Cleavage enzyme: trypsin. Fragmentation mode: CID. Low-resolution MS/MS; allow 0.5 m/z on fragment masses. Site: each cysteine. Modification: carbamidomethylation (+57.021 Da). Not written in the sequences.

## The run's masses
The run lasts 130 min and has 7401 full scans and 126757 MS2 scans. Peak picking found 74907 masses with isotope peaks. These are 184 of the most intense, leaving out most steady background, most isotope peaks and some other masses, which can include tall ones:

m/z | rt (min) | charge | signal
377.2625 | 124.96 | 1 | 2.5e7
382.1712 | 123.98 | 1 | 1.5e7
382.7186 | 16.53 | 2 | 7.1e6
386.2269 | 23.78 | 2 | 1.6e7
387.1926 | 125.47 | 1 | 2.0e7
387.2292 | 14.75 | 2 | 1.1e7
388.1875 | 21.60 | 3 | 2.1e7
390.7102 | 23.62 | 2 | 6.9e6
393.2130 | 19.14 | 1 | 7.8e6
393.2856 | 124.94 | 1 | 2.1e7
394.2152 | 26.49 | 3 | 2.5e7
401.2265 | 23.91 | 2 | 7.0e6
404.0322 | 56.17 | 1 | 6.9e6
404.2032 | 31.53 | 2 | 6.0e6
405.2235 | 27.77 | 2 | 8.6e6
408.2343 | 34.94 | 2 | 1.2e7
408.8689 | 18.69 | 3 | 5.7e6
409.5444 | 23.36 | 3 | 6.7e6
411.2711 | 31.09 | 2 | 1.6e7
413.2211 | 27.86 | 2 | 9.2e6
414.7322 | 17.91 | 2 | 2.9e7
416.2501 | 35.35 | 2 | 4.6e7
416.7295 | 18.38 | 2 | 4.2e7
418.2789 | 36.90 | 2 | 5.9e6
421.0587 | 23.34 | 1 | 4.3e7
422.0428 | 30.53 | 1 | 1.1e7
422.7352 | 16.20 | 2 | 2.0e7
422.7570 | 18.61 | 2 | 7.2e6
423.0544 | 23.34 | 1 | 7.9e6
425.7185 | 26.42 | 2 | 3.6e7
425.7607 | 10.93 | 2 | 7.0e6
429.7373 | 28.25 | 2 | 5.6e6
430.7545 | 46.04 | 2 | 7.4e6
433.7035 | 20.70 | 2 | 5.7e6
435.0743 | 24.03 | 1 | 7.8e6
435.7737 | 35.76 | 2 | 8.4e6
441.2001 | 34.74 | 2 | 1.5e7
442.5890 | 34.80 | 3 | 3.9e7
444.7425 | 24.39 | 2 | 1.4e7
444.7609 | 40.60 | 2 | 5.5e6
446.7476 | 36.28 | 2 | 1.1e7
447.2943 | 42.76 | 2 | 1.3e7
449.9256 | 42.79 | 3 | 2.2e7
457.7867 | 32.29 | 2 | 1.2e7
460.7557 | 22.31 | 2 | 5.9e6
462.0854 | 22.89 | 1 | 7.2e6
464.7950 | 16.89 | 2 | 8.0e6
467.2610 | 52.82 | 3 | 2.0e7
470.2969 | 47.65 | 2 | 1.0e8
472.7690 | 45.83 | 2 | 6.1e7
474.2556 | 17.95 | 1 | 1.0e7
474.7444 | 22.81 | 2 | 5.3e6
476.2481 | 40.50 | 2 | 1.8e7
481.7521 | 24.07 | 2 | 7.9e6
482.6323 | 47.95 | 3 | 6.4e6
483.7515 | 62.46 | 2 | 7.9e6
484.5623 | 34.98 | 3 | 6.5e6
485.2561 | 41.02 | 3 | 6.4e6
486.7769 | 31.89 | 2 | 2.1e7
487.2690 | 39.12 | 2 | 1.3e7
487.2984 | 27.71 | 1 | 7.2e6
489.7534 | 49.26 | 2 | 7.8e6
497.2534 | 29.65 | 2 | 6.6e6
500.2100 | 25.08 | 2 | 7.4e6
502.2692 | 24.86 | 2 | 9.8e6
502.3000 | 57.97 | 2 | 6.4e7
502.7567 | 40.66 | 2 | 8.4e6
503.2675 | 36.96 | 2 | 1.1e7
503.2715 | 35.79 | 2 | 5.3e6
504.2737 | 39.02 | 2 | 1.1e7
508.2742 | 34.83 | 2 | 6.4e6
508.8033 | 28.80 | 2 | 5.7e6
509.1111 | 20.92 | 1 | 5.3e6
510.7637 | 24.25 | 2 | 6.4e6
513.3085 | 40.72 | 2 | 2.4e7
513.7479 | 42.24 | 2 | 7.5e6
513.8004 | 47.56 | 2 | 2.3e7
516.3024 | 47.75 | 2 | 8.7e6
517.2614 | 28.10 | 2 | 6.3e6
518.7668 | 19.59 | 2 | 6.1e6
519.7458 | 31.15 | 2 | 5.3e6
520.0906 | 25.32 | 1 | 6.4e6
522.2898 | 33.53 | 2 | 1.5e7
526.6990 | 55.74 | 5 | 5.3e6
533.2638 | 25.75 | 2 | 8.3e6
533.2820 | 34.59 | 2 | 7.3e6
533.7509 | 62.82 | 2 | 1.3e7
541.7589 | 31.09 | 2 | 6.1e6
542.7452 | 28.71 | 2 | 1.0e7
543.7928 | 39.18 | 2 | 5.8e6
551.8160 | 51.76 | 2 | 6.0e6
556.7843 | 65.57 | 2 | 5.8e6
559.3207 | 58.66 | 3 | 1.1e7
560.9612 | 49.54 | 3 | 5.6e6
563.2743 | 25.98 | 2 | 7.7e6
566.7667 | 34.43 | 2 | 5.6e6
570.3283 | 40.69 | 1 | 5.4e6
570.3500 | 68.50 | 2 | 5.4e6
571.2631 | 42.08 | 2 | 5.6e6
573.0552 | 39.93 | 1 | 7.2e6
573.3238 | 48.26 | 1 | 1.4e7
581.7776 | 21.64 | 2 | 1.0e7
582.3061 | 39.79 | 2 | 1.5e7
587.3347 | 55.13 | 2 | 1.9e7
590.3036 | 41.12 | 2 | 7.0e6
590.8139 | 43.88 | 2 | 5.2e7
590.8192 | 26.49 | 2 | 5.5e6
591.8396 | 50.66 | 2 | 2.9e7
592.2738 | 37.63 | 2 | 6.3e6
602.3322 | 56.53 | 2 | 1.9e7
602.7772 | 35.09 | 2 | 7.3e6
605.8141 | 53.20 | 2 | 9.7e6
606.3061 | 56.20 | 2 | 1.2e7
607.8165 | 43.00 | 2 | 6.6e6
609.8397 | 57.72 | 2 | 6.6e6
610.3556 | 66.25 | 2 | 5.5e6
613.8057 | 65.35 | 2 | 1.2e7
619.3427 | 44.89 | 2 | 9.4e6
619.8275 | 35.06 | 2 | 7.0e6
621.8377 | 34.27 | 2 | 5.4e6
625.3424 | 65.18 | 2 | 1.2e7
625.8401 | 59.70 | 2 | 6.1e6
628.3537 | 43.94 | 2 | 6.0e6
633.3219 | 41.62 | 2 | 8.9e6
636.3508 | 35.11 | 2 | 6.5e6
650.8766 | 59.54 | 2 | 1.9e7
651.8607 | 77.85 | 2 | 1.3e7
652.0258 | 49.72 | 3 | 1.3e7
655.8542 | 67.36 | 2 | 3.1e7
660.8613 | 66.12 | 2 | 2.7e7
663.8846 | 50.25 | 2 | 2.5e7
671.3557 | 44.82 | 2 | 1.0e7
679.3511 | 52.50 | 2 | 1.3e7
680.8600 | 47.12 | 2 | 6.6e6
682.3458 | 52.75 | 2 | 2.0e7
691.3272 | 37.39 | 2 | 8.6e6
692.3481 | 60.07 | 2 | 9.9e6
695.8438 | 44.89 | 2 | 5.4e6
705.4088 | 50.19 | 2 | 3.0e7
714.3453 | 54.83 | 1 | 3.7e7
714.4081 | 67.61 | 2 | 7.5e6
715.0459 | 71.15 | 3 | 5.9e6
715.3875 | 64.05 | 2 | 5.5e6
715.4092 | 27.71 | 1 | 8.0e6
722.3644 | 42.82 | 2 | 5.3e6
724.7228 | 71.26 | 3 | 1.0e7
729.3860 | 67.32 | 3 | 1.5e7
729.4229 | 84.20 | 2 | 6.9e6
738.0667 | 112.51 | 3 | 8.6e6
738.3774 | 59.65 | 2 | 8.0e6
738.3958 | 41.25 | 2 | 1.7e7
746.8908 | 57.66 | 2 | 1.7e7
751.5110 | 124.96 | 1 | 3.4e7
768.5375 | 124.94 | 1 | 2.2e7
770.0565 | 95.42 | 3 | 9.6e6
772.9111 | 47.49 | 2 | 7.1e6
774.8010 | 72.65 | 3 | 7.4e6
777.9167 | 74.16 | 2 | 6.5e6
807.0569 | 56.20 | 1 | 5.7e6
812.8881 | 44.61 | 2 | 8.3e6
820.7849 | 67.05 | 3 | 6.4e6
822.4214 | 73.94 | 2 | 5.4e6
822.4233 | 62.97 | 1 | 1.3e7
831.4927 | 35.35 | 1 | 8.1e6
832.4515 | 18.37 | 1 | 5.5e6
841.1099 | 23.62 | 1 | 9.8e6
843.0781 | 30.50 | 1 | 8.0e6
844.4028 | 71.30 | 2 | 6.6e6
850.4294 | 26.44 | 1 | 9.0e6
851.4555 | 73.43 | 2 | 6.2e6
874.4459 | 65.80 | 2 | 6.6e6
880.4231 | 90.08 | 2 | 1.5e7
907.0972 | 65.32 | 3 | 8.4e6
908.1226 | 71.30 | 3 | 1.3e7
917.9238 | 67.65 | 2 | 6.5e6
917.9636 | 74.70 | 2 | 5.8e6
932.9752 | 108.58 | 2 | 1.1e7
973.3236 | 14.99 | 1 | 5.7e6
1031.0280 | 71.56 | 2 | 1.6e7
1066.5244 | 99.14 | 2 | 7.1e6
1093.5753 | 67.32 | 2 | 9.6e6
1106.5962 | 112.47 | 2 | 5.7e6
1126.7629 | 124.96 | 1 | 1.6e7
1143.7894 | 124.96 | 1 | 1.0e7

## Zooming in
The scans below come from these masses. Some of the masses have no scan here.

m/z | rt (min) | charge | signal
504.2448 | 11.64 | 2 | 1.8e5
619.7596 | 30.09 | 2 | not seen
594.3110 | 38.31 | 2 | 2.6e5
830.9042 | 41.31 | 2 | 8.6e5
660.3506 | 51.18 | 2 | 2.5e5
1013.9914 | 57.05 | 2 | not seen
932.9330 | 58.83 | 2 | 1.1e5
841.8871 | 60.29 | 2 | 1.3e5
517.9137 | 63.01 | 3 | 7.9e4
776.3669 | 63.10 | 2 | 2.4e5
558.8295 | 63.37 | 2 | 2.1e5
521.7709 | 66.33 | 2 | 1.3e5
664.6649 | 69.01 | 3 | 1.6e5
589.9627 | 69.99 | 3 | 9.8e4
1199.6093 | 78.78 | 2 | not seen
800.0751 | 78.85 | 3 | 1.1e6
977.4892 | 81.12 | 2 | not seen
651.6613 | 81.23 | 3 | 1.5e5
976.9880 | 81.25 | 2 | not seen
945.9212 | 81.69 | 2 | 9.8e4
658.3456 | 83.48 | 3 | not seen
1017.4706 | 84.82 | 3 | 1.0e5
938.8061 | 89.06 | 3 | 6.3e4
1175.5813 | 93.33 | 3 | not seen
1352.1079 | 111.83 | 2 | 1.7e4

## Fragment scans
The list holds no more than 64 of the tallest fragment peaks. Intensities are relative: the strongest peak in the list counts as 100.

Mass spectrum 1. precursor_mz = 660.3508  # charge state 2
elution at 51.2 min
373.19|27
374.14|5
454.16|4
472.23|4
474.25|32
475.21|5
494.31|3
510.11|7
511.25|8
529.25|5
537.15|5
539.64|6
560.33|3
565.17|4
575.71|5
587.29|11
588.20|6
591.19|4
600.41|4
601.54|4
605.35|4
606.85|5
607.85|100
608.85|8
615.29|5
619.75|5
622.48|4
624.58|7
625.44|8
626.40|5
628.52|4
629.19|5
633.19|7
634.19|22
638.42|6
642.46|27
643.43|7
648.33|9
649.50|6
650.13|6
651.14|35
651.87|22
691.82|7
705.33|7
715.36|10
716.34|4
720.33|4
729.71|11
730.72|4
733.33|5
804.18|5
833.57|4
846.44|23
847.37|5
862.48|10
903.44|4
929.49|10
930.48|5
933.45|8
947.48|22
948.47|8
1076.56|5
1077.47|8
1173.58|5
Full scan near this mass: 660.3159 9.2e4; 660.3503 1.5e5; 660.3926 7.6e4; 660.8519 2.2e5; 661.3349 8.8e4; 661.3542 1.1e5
Candidates, best first:
- LDSAAFQLTPTR	confident, 99%
Peaks accounted for:
m/z 373.19: y_3
m/z 474.25: y_4
m/z 587.29: y_5
m/z 715.36: y_6
m/z 862.48: y_7
m/z 933.45: y_8
m/z 605.35: b_6
m/z 733.33: b_7
m/z 846.44: b_8
m/z 947.48: b_9
m/z 929.49: b_9-H2O
m/z 705.33: a_7
m/z 651.14: prec-H2O^2+
m/z 374.14: y_3 13C
m/z 475.21: y_4 13C
m/z 588.20: y_5 13C
m/z 847.37: b_8 13C
m/z 948.47: b_9 13C

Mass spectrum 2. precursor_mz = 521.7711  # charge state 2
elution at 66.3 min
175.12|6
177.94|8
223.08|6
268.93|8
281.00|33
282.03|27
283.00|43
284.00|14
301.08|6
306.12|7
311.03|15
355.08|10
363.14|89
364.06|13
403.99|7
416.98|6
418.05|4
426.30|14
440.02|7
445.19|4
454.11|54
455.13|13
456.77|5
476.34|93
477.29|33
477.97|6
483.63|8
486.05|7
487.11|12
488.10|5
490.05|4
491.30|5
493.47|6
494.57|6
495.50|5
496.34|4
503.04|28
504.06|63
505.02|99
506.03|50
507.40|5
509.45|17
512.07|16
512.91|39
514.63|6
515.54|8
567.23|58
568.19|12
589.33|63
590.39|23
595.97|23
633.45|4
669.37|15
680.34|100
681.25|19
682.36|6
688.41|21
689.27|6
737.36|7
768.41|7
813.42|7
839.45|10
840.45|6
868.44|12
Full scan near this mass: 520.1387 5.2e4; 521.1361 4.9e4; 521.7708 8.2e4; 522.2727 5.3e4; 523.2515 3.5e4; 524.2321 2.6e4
Candidates, best first:
- (-17.03)-QDGAVLLGMR	confident, 99%
Peaks accounted for:
m/z 175.12: y_1
m/z 306.12: y_2
m/z 363.14: y_3
m/z 476.34: y_4
m/z 589.33: y_5
m/z 688.41: y_6
m/z 355.08: b_4
m/z 454.11: b_5
m/z 567.23: b_6
m/z 680.34: b_7
m/z 737.36: b_8
m/z 868.44: b_9
m/z 512.91: prec-H2O^2+
m/z 364.06: y_3 13C
m/z 455.13: b_5 13C
m/z 477.29: y_4 13C
m/z 568.19: b_6 13C
m/z 590.39: y_5 13C
m/z 681.25: b_7 13C
m/z 689.27: y_6 13C

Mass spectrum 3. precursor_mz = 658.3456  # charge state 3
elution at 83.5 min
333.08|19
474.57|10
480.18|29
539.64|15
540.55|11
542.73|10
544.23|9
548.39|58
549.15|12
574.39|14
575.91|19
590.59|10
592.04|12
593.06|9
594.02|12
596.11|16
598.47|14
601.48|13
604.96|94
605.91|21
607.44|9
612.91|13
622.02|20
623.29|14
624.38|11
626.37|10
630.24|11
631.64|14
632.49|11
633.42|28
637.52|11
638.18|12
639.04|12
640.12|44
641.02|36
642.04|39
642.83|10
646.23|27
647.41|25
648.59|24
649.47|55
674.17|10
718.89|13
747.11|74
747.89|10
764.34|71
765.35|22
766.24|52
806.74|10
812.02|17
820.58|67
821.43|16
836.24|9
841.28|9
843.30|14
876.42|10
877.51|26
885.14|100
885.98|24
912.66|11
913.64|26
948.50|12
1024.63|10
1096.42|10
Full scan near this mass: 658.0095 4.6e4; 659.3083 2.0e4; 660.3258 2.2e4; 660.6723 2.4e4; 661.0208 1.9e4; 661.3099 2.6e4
Candidates, best first:
- HTPEQLELFLGNLFEGK selected as M+1	confident, 99%
Peaks accounted for:
m/z 333.08: y_3
m/z 480.18: y_4
m/z 764.34: y_7
m/z 877.51: y_8
m/z 1024.63: y_9
m/z 948.50: b_8
m/z 548.39: b_9^2+
m/z 604.96: b_10^2+
m/z 633.42: b_11^2+
m/z 747.11: b_13^2+
m/z 820.58: b_14^2+
m/z 885.14: b_15^2+
m/z 913.64: b_16^2+
m/z 765.35: y_7 13C

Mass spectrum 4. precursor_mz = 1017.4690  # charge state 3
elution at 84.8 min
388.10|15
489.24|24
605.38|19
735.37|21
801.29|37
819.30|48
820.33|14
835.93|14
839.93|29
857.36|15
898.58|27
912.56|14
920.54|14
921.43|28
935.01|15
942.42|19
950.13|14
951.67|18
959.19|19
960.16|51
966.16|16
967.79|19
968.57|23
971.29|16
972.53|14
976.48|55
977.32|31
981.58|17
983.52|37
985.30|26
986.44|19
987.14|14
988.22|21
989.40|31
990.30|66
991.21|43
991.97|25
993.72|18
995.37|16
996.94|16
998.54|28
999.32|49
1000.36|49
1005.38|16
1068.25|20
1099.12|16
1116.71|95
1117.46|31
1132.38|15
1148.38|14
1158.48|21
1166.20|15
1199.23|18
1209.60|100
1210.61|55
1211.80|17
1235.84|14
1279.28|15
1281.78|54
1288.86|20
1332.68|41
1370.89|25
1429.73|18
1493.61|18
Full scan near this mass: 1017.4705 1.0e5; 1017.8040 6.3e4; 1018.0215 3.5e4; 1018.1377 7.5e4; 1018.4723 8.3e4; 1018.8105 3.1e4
Candidates, best first:
- MDATAN(+0.98)DVPSEFDVQGYPTLYFVTPSGK	leaning, 75%
Peaks accounted for:
m/z 388.10: y_4
m/z 489.24: y_5
m/z 735.37: y_7
m/z 898.58: y_8
m/z 1209.60: y_11
m/z 1429.73: y_13
m/z 960.16: y_17^2+
m/z 1116.71: y_20^2+
m/z 1166.20: y_21^2+
m/z 819.30: b_8
m/z 1132.38: b_11
m/z 1493.61: b_14
m/z 839.93: b_16^2+
m/z 921.43: b_17^2+
m/z 1158.48: b_21^2+
m/z 1281.78: b_23^2+
m/z 801.29: b_8-H2O
m/z 985.30: b_10-H2O
m/z 912.56: b_17-H2O^2+
m/z 605.38: b_6 or y_11^2+
m/z 1068.25: y_19^2+ or b_20-H2O^2+
m/z 820.33: b_8 13C
m/z 986.44: b_10-H2O 13C
m/z 1210.61: y_11 13C

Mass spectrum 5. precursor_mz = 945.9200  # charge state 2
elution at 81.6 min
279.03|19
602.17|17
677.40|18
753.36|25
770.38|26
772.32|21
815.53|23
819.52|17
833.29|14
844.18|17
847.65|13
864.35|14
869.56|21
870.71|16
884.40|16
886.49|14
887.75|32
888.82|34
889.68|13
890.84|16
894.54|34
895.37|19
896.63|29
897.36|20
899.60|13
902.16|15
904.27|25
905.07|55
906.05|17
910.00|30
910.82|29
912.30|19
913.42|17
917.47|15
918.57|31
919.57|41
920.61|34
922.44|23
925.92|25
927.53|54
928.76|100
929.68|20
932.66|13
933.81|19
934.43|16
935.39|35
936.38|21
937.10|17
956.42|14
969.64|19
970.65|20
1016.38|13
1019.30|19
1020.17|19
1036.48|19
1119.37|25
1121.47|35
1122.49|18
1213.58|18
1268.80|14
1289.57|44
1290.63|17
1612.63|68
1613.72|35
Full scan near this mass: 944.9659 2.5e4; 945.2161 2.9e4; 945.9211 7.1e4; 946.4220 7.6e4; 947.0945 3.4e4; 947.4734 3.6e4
Candidates, best first:
- NLMENPAWYTQYTPY	tentative, 50%
- NIMENPAWYTQYTPY	doubtful, 10%
These differ only by I and L, which have the same mass.
Peaks accounted for (first sequence):
m/z 279.03: y_2
m/z 772.32: y_6
m/z 935.39: y_7
m/z 1121.47: y_8
m/z 1289.57: y_10
m/z 602.17: b_5
m/z 770.38: b_7
m/z 956.42: b_8
m/z 1119.37: b_9
m/z 1612.63: b_13
m/z 753.36: b_7-NH3
m/z 937.10: prec-H2O^2+
m/z 936.38: y_7 13C
m/z 1122.49: y_8 13C
m/z 1290.63: y_10 13C
m/z 1613.72: b_13 13C

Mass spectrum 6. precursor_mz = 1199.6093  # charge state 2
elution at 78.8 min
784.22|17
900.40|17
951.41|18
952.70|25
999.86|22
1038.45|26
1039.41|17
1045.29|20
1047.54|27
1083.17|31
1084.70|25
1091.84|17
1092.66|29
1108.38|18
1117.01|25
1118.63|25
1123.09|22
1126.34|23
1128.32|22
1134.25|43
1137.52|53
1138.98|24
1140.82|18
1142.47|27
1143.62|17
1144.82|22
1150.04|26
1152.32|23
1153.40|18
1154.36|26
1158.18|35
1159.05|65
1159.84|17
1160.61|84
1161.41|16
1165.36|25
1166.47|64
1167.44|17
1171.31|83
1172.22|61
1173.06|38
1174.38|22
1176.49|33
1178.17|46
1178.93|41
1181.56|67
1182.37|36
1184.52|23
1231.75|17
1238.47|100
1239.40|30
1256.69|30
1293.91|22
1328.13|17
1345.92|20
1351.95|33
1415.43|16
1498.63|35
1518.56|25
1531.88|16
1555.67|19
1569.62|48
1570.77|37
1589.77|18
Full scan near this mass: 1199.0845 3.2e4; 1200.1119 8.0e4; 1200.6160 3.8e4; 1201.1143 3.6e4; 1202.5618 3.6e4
Candidates, best first:
- KLTDEEIAFIAESAANYSNLAK	fairly confident, 90%
Peaks accounted for:
m/z 951.41: y_9
m/z 1038.45: y_10
m/z 1238.47: y_12
m/z 1498.63: y_14
m/z 1569.62: y_15
m/z 900.40: b_8
m/z 1047.54: b_9
m/z 1160.61: b_10
m/z 1231.75: b_11
m/z 1518.56: b_14
m/z 1589.77: b_15
m/z 1142.47: b_10-H2O
m/z 1039.41: y_10 13C
m/z 1239.40: y_12 13C
m/z 1570.77: y_15 13C

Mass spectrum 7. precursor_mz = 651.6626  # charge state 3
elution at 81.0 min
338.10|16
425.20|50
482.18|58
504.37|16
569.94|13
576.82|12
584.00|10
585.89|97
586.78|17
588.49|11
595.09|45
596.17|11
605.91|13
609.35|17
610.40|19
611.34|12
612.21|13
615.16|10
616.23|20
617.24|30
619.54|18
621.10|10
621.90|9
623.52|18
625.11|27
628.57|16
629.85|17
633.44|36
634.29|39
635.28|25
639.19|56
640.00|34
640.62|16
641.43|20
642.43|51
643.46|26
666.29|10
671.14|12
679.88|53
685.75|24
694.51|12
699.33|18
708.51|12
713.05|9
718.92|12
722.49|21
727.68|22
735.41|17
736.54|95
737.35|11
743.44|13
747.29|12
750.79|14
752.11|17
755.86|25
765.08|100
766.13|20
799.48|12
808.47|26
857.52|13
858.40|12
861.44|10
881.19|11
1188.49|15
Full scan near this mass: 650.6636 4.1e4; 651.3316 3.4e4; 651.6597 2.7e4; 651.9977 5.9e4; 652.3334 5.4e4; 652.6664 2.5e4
Candidates, best first:
- HTDALDAITSYLGIGSYR	fairly confident, 90%
Peaks accounted for:
m/z 338.10: y_2
m/z 425.20: y_3
m/z 482.18: y_4
m/z 615.16: y_11^2+
m/z 708.51: y_13^2+
m/z 1188.49: b_11
m/z 679.88: b_13^2+
m/z 736.54: b_14^2+
m/z 808.47: b_16^2+
m/z 504.37: b_10-H2O^2+
m/z 585.89: b_11-H2O^2+
m/z 799.48: b_16-H2O^2+
m/z 595.09: y_5 or b_11^2+
m/z 755.86: b_15-H2O^2+ or y_14-H2O^2+
m/z 765.08: y_14^2+ or b_15^2+

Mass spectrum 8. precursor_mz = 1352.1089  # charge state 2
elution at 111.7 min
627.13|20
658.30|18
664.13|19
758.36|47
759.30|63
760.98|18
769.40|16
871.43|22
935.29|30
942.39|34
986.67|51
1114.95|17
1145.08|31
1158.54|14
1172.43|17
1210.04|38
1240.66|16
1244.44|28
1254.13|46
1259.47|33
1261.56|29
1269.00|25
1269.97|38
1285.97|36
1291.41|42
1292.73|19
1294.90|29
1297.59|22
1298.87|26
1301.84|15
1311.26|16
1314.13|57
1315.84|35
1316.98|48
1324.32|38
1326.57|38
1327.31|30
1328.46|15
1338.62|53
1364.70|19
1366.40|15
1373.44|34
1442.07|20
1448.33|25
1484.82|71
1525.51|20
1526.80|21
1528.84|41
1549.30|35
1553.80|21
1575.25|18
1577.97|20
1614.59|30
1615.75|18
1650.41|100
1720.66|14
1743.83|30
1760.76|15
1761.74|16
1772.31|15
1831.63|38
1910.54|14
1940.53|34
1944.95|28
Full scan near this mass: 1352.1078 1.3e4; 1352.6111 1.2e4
Candidates, best first:
- DQSSFDDFFSGMPWLAIPLEDER selected as M+1	fairly confident, 85%
Peaks accounted for:
m/z 758.36: y_6
m/z 871.43: y_7
m/z 1338.62: y_11
m/z 1526.80: y_13
m/z 1831.63: b_16
m/z 1944.95: b_17
m/z 1158.54: b_10-H2O
m/z 942.39: y_8 or b_8
m/z 1743.83: y_15-NH3 or b_15-NH3
m/z 1760.76: y_15 or b_15

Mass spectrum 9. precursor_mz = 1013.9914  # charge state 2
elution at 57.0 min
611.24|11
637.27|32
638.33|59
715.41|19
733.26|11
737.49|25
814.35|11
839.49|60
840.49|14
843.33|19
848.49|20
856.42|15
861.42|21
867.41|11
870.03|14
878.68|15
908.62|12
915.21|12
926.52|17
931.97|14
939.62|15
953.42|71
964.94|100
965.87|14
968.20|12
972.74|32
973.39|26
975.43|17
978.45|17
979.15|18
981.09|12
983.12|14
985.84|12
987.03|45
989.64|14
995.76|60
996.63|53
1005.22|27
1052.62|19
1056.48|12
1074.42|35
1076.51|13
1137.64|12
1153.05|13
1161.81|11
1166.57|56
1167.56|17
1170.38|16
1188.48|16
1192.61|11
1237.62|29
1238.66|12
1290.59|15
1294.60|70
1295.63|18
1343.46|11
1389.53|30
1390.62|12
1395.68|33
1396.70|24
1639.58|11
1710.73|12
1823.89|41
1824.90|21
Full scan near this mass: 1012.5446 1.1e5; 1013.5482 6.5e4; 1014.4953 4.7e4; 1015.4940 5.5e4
Candidates, best first:
- SALCEATGANVSEVSYAIGK	confident, 99%
Peaks accounted for:
m/z 638.33: y_6
m/z 737.49: y_7
m/z 953.42: y_9
m/z 1052.62: y_10
m/z 1166.57: y_11
m/z 1237.62: y_12
m/z 1294.60: y_13
m/z 1395.68: y_14
m/z 878.68: y_17^2+
m/z 733.26: b_7
m/z 861.42: b_9
m/z 975.43: b_10
m/z 1074.42: b_11
m/z 1290.59: b_13
m/z 1389.53: b_14
m/z 1639.58: b_16
m/z 1710.73: b_17
m/z 1823.89: b_18
m/z 848.49: y_8-H2O
m/z 843.33: b_9-H2O
m/z 1056.48: b_11-H2O
m/z 1005.22: prec-H2O^2+
m/z 1167.56: y_11 13C
m/z 1238.66: y_12 13C
m/z 1295.63: y_13 13C
m/z 1390.62: b_14 13C
m/z 1396.70: y_14 13C
m/z 1824.90: b_18 13C

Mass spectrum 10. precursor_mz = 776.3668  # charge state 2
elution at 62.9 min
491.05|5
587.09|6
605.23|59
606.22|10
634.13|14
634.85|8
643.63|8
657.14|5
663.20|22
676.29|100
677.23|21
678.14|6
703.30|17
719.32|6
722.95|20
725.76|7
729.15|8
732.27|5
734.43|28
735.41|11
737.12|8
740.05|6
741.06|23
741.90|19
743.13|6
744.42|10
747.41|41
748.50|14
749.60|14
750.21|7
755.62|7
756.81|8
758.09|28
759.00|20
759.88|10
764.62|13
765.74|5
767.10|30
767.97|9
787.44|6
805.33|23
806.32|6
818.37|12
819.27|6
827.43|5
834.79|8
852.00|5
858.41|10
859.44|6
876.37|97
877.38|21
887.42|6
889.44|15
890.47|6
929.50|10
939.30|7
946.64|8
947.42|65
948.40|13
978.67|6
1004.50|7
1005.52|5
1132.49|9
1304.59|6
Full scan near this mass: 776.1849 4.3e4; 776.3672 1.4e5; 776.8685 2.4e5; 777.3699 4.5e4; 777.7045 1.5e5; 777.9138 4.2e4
Candidates, best first:
- FTAEDVAAAAGGATATGA	confident, 98%
Peaks accounted for:
m/z 605.23: y_8
m/z 676.29: y_9
m/z 747.41: y_10
m/z 818.37: y_11
m/z 889.44: y_12
m/z 663.20: b_6
m/z 734.43: b_7
m/z 805.33: b_8
m/z 876.37: b_9
m/z 947.42: b_10
m/z 1004.50: b_11
m/z 1132.49: b_13
m/z 1304.59: b_15
m/z 787.44: b_8-H2O
m/z 858.41: b_9-H2O
m/z 929.50: b_10-H2O
m/z 767.10: prec-H2O^2+
m/z 606.22: y_8 13C
m/z 677.23: y_9 13C
m/z 735.41: b_7 13C
m/z 748.50: y_10 13C
m/z 806.32: b_8 13C
m/z 819.27: y_11 13C
m/z 859.44: b_9-H2O 13C
m/z 877.38: b_9 13C
m/z 890.47: y_12 13C
m/z 948.40: b_10 13C
m/z 1005.52: b_11 13C

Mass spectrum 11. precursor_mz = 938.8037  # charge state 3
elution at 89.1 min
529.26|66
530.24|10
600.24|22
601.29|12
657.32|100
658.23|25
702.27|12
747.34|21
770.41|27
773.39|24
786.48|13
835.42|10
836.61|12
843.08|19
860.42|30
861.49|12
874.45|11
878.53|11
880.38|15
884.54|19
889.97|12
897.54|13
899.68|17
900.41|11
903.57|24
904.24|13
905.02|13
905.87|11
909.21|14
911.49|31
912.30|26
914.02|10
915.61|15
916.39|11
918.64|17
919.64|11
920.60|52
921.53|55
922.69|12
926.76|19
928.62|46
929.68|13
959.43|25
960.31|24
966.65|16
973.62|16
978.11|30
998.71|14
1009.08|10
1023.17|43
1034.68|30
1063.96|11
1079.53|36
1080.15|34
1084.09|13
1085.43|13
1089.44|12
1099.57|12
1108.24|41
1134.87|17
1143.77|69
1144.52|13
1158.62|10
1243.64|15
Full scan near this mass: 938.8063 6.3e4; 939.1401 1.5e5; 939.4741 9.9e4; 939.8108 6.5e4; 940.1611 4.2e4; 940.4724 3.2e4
Candidates, best first:
- LQDAGYVIVGNIGDQWSDILGAPEGAR	confident, 98%
Peaks accounted for:
m/z 529.26: y_5
m/z 600.24: y_6
m/z 657.32: y_7
m/z 770.41: y_8
m/z 1085.43: y_11
m/z 786.48: y_15^2+
m/z 843.08: y_16^2+
m/z 928.62: y_18^2+
m/z 978.11: y_19^2+
m/z 1034.68: y_20^2+
m/z 1084.09: y_21^2+
m/z 747.34: b_7
m/z 860.42: b_8
m/z 959.43: b_9
m/z 1243.64: b_12
m/z 909.21: b_17^2+
m/z 966.65: b_18^2+
m/z 1023.17: b_19^2+
m/z 1079.53: b_20^2+
m/z 1108.24: b_21^2+
m/z 1143.77: b_22^2+
m/z 530.24: y_5 13C
m/z 658.23: y_7 13C
m/z 861.49: b_8 13C

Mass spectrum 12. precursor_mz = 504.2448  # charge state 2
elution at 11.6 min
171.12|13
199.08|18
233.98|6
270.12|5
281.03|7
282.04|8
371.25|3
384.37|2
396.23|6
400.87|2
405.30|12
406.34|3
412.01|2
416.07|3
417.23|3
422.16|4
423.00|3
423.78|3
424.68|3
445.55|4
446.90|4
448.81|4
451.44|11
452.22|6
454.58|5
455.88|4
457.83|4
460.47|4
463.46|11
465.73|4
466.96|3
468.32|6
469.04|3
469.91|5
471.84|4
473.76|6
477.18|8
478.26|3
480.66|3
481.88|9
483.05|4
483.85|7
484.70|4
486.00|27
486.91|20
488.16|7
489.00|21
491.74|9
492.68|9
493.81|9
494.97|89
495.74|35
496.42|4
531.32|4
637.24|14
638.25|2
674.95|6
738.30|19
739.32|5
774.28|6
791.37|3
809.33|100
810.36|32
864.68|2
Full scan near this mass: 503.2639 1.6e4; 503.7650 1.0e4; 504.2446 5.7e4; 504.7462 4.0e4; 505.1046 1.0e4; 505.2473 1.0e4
Candidates, best first:
- VVATCGGESK	confident, 99%
Peaks accounted for:
m/z 477.18: y_5
m/z 637.24: y_6
m/z 738.30: y_7
m/z 809.33: y_8
m/z 405.30: y_8^2+
m/z 199.08: b_2
m/z 270.12: b_3
m/z 371.25: b_4
m/z 531.32: b_5
m/z 774.28: b_8
m/z 791.37: y_8-H2O
m/z 171.12: a_2
m/z 494.97: prec-H2O^2+
m/z 478.26: y_5 13C
m/z 638.25: y_6 13C
m/z 739.32: y_7 13C
m/z 810.36: y_8 13C

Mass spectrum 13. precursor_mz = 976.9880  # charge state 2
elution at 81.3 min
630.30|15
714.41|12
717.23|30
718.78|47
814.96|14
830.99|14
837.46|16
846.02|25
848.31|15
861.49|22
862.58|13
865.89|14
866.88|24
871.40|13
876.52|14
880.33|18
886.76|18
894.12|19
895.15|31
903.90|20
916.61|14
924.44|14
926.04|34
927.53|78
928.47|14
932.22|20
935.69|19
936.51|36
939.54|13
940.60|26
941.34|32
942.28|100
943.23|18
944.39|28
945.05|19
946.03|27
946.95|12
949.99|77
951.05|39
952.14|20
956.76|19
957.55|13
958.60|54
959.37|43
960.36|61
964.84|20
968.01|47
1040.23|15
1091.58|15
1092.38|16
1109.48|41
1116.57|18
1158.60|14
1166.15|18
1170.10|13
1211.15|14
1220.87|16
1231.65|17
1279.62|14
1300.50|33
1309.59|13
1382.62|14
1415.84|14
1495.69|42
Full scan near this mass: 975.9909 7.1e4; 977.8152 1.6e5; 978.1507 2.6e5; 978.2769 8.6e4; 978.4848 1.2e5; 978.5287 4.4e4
Candidates, best first:
- HTDALDAITSYLGIGSYR	tentative, 60%
Peaks accounted for:
m/z 1116.57: y_10
m/z 1300.50: y_12
m/z 1415.84: y_13
m/z 837.46: b_8
m/z 968.01: prec-H2O^2+

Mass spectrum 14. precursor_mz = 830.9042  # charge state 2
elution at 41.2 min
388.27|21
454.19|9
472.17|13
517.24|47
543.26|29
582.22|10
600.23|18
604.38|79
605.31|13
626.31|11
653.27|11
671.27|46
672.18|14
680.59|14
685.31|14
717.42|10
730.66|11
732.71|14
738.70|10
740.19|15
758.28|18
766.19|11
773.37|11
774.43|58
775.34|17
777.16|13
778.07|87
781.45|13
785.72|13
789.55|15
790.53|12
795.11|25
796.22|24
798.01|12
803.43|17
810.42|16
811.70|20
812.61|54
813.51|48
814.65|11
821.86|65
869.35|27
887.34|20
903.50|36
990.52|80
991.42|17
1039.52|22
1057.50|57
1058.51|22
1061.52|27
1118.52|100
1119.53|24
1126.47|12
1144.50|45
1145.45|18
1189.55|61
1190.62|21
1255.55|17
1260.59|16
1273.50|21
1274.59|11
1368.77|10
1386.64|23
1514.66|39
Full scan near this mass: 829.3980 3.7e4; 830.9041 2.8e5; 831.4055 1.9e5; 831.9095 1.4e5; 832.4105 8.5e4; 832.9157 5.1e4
Candidates, best first:
- AEEAAAGASEGLSEIQK	confident, 99%
Peaks accounted for:
m/z 388.27: y_3
m/z 517.24: y_4
m/z 604.38: y_5
m/z 717.42: y_6
m/z 774.43: y_7
m/z 903.50: y_8
m/z 990.52: y_9
m/z 1061.52: y_10
m/z 1118.52: y_11
m/z 1189.55: y_12
m/z 1260.59: y_13
m/z 472.17: b_5
m/z 543.26: b_6
m/z 600.23: b_7
m/z 671.27: b_8
m/z 758.28: b_9
m/z 887.34: b_10
m/z 1057.50: b_12
m/z 1144.50: b_13
m/z 1273.50: b_14
m/z 1386.64: b_15
m/z 1514.66: b_16
m/z 454.19: b_5-H2O
m/z 582.22: b_7-H2O
m/z 653.27: b_8-H2O
m/z 869.35: b_10-H2O
m/z 1039.52: b_12-H2O
m/z 1126.47: b_13-H2O
m/z 1255.55: b_14-H2O
m/z 821.86: prec-H2O^2+
m/z 605.31: y_5 13C
m/z 672.18: b_8 13C
m/z 775.34: y_7 13C
m/z 991.42: y_9 13C
m/z 1058.51: b_12 13C
m/z 1119.53: y_11 13C
m/z 1145.45: b_13 13C
m/z 1190.62: y_12 13C
m/z 1274.59: b_14 13C

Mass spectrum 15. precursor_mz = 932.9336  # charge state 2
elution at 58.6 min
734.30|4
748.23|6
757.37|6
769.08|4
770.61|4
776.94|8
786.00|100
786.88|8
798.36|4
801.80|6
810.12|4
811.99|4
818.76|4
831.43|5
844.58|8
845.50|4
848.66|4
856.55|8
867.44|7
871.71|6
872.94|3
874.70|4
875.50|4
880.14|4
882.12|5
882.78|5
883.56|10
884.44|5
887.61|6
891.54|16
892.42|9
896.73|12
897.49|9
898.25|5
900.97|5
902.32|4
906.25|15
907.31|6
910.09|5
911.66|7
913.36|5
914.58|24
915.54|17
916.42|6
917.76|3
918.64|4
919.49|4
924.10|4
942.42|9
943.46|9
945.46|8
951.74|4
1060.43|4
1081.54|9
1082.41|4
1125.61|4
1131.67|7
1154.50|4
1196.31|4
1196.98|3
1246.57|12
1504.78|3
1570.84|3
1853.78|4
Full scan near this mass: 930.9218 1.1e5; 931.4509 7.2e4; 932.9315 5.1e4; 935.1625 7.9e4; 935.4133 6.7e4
Candidates, best first:
- MYPNLDADTSPDAIVDK	confident, 99%
Peaks accounted for:
m/z 757.37: y_7
m/z 844.58: y_8
m/z 945.46: y_9
m/z 1060.43: y_10
m/z 1131.67: y_11
m/z 1246.57: y_12
m/z 1570.84: y_15
m/z 786.00: y_15^2+
m/z 867.44: y_16^2+
m/z 734.30: b_6
m/z 1504.78: b_14
m/z 776.94: y_15-H2O^2+
m/z 902.32: b_8-H2O
m/z 924.10: prec-H2O^2+
m/z 845.50: y_8 13C

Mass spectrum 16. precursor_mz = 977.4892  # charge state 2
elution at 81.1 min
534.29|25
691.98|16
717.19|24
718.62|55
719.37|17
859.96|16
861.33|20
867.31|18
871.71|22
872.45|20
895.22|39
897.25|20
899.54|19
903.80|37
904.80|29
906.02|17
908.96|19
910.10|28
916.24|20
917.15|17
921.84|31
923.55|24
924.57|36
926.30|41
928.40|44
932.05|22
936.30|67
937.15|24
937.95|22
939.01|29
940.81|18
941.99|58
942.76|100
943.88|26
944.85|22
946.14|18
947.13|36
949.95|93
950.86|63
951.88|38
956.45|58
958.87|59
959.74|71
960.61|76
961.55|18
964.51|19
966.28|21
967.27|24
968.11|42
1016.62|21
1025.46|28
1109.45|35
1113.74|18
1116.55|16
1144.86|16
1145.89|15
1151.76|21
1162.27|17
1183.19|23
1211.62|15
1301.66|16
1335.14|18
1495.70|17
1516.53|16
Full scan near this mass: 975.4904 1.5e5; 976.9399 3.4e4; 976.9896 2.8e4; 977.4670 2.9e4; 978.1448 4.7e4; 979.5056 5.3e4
Candidates, best first:
- HTDALDAITSYLGIGSYR selected as M+1	tentative, 40%
Peaks accounted for:
m/z 928.40: y_8
m/z 1116.55: y_10
m/z 1025.46: b_10
m/z 1301.66: b_12
m/z 1211.62: y_11-H2O
m/z 968.11: prec-H2O^2+

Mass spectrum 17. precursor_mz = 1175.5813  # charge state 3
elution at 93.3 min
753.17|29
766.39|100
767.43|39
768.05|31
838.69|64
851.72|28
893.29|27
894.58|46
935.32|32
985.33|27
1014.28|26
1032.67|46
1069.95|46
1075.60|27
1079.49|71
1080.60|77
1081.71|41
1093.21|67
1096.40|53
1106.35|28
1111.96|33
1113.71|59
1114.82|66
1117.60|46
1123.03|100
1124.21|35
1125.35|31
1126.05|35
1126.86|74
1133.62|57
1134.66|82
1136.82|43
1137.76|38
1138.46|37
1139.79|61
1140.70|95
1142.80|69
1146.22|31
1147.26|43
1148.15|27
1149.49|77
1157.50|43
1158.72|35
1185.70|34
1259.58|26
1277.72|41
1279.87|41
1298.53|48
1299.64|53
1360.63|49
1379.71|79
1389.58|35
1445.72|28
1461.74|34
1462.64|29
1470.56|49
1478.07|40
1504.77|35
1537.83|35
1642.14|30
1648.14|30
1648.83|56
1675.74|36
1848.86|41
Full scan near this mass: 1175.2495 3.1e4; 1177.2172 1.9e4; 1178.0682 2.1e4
Candidates, best first:
- TQPGSLPFDEILYCNIGNPQSLGQQPVTFFR selected as M+1	fairly confident, 90%
Peaks accounted for:
m/z 766.39: y_6
m/z 894.58: y_7
m/z 1079.49: y_9
m/z 1279.87: y_11
m/z 1504.77: y_13
m/z 753.17: y_13^2+
m/z 838.69: y_15^2+
m/z 1113.71: y_19^2+
m/z 1470.56: y_25^2+
m/z 1648.14: y_29^2+
m/z 1185.70: b_11
m/z 1298.53: b_12
m/z 1461.74: b_13
m/z 1848.86: b_16
m/z 1123.03: b_20^2+
m/z 1379.71: b_25^2+
m/z 1478.07: b_27^2+
m/z 1675.74: y_15 or b_30^2+
m/z 767.43: y_6 13C
m/z 1462.64: b_13 13C

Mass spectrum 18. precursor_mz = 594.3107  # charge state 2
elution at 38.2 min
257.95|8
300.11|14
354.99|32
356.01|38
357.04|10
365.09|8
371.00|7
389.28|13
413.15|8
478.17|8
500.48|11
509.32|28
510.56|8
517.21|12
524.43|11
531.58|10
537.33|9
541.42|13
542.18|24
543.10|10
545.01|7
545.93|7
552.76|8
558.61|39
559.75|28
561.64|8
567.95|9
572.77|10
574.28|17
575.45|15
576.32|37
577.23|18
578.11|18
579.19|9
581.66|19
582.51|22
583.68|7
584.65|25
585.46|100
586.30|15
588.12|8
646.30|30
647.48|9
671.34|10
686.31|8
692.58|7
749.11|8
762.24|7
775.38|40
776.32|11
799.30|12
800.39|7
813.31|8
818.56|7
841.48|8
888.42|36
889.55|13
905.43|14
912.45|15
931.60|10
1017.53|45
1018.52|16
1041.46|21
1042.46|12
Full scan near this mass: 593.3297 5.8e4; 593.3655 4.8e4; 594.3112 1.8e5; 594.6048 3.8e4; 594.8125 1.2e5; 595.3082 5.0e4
Candidates, best first:
- AVELEEQIEK	confident, 99%
Peaks accounted for:
m/z 389.28: y_3
m/z 517.21: y_4
m/z 646.30: y_5
m/z 775.38: y_6
m/z 888.42: y_7
m/z 1017.53: y_8
m/z 509.32: y_8^2+
m/z 558.61: y_9^2+
m/z 300.11: b_3
m/z 413.15: b_4
m/z 542.18: b_5
m/z 671.34: b_6
m/z 799.30: b_7
m/z 912.45: b_8
m/z 1041.46: b_9
m/z 585.46: prec-H2O^2+
m/z 543.10: b_5 13C
m/z 647.48: y_5 13C
m/z 776.32: y_6 13C
m/z 800.39: b_7 13C
m/z 889.55: y_7 13C
m/z 1018.52: y_8 13C
m/z 1042.46: b_9 13C

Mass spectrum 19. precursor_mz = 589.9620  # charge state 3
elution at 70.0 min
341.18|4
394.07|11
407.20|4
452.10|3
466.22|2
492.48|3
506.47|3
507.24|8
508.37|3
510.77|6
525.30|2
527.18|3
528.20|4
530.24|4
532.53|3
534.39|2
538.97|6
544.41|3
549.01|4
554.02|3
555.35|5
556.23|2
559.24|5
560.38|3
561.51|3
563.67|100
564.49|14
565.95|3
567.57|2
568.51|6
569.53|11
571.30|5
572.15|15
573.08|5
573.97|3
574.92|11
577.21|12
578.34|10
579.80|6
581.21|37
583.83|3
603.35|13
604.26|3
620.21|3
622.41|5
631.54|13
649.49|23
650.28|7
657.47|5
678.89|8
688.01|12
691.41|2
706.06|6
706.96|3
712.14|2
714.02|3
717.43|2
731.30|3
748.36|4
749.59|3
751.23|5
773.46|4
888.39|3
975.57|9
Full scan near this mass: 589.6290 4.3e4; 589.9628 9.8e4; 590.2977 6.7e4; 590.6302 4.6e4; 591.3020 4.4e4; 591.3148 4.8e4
Candidates, best first:
- TLHDTFSAFGAILSCK	confident, 99%
Peaks accounted for:
m/z 394.07: y_3
m/z 507.24: y_4
m/z 691.41: y_6
m/z 748.36: y_7
m/z 574.92: b_11^2+
m/z 631.54: b_12^2+
m/z 688.01: b_13^2+
m/z 603.35: y_5-NH3
m/z 678.89: b_13-H2O^2+
m/z 508.37: y_4 13C
m/z 604.26: y_5-NH3 13C

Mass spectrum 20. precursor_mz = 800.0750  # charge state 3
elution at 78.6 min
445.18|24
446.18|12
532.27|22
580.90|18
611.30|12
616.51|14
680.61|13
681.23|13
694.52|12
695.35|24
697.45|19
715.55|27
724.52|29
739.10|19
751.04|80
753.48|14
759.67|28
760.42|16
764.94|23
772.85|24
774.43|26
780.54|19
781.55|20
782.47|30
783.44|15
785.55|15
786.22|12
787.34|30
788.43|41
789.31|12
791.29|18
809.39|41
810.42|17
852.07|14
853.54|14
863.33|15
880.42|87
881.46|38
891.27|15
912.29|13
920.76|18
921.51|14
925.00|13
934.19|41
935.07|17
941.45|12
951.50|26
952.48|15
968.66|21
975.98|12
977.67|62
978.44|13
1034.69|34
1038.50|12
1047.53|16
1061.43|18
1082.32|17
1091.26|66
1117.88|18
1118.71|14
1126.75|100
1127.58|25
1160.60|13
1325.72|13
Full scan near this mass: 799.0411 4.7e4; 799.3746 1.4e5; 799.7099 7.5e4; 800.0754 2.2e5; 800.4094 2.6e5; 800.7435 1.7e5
The same neutral mass as scan 6, at another charge and at about the same time. The peaks in common include scan 6's b_9, b_10, y_9 and y_10.
Candidates, best first:
- KLTDEEIAFIAESAANYSNLAK	confident, 99%
Peaks accounted for:
m/z 445.18: y_4
m/z 532.27: y_5
m/z 695.35: y_6
m/z 809.39: y_7
m/z 880.42: y_8
m/z 951.50: y_9
m/z 1038.50: y_10
m/z 785.55: y_15^2+
m/z 1047.53: b_9
m/z 1160.60: b_10
m/z 580.90: b_10^2+
m/z 616.51: b_11^2+
m/z 724.52: b_13^2+
m/z 934.19: b_17^2+
m/z 977.67: b_18^2+
m/z 1034.69: b_19^2+
m/z 1091.26: b_20^2+
m/z 1126.75: b_21^2+
m/z 751.04: b_14-H2O^2+
m/z 925.00: b_17-H2O^2+
m/z 810.42: y_7 13C
m/z 881.46: y_8 13C
m/z 952.48: y_9 13C

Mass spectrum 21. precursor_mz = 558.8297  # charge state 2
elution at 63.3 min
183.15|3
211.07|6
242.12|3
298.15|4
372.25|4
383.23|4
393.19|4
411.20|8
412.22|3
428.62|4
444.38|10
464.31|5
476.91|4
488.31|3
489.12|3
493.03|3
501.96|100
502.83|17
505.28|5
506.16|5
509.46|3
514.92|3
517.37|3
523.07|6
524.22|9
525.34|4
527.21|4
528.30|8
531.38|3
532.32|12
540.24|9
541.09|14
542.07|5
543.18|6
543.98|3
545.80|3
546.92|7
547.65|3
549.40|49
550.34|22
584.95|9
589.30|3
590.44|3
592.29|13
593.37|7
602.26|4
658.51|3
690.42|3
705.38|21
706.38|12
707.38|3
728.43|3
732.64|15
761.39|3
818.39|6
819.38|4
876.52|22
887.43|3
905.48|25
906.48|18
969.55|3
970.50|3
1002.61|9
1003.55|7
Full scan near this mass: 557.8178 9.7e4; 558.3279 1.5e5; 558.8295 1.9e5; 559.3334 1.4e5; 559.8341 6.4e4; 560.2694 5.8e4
Candidates, best first:
- IPSIISMINK selected as M+1	confident, 99%
Peaks accounted for:
m/z 505.28: y_4
m/z 592.29: y_5
m/z 705.38: y_6
m/z 818.39: y_7
m/z 905.48: y_8
m/z 1002.61: y_9
m/z 501.96: y_9^2+
m/z 211.07: b_2
m/z 298.15: b_3
m/z 411.20: b_4
m/z 524.22: b_5
m/z 969.55: b_9
m/z 488.31: y_4-NH3
m/z 887.43: y_8-H2O
m/z 444.38: y_8-H2O^2+
m/z 393.19: b_4-H2O
m/z 183.15: a_2
m/z 383.23: a_4
m/z 549.40: prec-H2O^2+
m/z 412.22: b_4 13C
m/z 525.34: b_5 13C
m/z 706.38: y_6 13C
m/z 819.38: y_7 13C
m/z 906.48: y_8 13C

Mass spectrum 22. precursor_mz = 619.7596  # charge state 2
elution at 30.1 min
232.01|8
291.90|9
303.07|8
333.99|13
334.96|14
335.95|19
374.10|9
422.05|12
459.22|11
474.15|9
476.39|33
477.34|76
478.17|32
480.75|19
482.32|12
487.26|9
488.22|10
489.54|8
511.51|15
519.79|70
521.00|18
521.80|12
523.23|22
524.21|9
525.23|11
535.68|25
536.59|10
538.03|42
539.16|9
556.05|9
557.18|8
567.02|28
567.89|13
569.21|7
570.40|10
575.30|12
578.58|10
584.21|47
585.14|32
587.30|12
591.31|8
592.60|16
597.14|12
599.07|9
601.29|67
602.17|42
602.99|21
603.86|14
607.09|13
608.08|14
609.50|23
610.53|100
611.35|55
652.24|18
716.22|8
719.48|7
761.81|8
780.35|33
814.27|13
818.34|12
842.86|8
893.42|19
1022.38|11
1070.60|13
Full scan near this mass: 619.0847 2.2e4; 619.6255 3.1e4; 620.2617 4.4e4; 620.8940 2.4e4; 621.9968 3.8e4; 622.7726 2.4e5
Candidates, best first:
- SEELQECMGR	confident, 99%
Peaks accounted for:
m/z 232.01: y_2
m/z 523.23: y_4
m/z 652.24: y_5
m/z 780.35: y_6
m/z 893.42: y_7
m/z 1022.38: y_8
m/z 459.22: b_4
m/z 587.30: b_5
m/z 716.22: b_6
m/z 569.21: b_5-H2O
m/z 610.53: prec-H2O^2+
m/z 524.21: y_4 13C

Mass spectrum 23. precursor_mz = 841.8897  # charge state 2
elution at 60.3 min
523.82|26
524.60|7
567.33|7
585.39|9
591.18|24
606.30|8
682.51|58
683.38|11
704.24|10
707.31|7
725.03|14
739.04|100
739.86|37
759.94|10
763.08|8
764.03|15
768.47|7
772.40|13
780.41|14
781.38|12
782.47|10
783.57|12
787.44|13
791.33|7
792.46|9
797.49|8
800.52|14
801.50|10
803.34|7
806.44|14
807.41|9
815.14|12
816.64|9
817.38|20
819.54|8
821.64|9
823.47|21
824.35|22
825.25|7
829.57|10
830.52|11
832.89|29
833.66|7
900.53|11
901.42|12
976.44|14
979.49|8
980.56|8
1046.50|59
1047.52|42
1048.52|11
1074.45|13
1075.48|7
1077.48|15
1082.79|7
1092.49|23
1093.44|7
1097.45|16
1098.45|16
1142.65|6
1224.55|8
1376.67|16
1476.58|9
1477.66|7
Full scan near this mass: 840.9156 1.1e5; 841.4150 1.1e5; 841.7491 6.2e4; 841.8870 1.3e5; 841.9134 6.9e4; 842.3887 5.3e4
Candidates, best first:
- ITDEFTGAGSIGQVCQ	confident, 99%
Peaks accounted for:
m/z 591.18: y_5
m/z 704.24: y_6
m/z 791.33: y_7
m/z 976.44: y_10
m/z 1077.48: y_11
m/z 1224.55: y_12
m/z 606.30: b_5
m/z 707.31: b_6
m/z 979.49: b_10
m/z 1092.49: b_11
m/z 1376.67: b_14
m/z 901.42: y_9-H2O
m/z 817.38: b_8-H2O
m/z 1074.45: b_11-H2O
m/z 832.89: prec-H2O^2+
m/z 1093.44: b_11 13C

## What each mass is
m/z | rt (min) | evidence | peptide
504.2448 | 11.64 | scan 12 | VVATCGGESK
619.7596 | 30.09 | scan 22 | SEELQECMGR
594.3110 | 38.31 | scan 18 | AVELEEQIEK
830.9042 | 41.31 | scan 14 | AEEAAAGASEGLSEIQK
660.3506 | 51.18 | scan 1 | LDSAAFQLTPTR
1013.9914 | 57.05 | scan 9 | SALCEATGANVSEVSYAIGK
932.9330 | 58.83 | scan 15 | MYPNLDADTSPDAIVDK
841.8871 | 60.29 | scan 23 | ITDEFTGAGSIGQVCQ
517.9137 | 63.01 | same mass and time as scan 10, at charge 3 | FTAEDVAAAAGGATATGA
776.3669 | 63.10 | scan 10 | FTAEDVAAAAGGATATGA
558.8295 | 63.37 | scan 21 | IPSIISMINK selected as M+1
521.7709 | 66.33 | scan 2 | (-17.03)-QDGAVLLGMR
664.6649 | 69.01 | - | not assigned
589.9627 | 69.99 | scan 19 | TLHDTFSAFGAILSCK
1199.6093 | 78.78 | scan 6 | KLTDEEIAFIAESAANYSNLAK
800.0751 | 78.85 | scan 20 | KLTDEEIAFIAESAANYSNLAK
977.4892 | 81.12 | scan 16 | HTDALDAITSYLGIGSYR selected as M+1 (only a guess)
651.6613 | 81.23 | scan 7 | HTDALDAITSYLGIGSYR
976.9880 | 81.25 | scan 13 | HTDALDAITSYLGIGSYR (uncertain)
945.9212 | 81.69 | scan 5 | NLMENPAWYTQYTPY (uncertain)
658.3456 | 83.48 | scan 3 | HTPEQLELFLGNLFEGK selected as M+1
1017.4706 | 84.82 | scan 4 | MDATAN(+0.98)DVPSEFDVQGYPTLYFVTPSGK (uncertain)
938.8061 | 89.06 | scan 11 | LQDAGYVIVGNIGDQWSDILGAPEGAR
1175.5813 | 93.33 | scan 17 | TQPGSLPFDEILYCNIGNPQSLGQQPVTFFR selected as M+1
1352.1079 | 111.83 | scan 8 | DQSSFDDFFSGMPWLAIPLEDER selected as M+1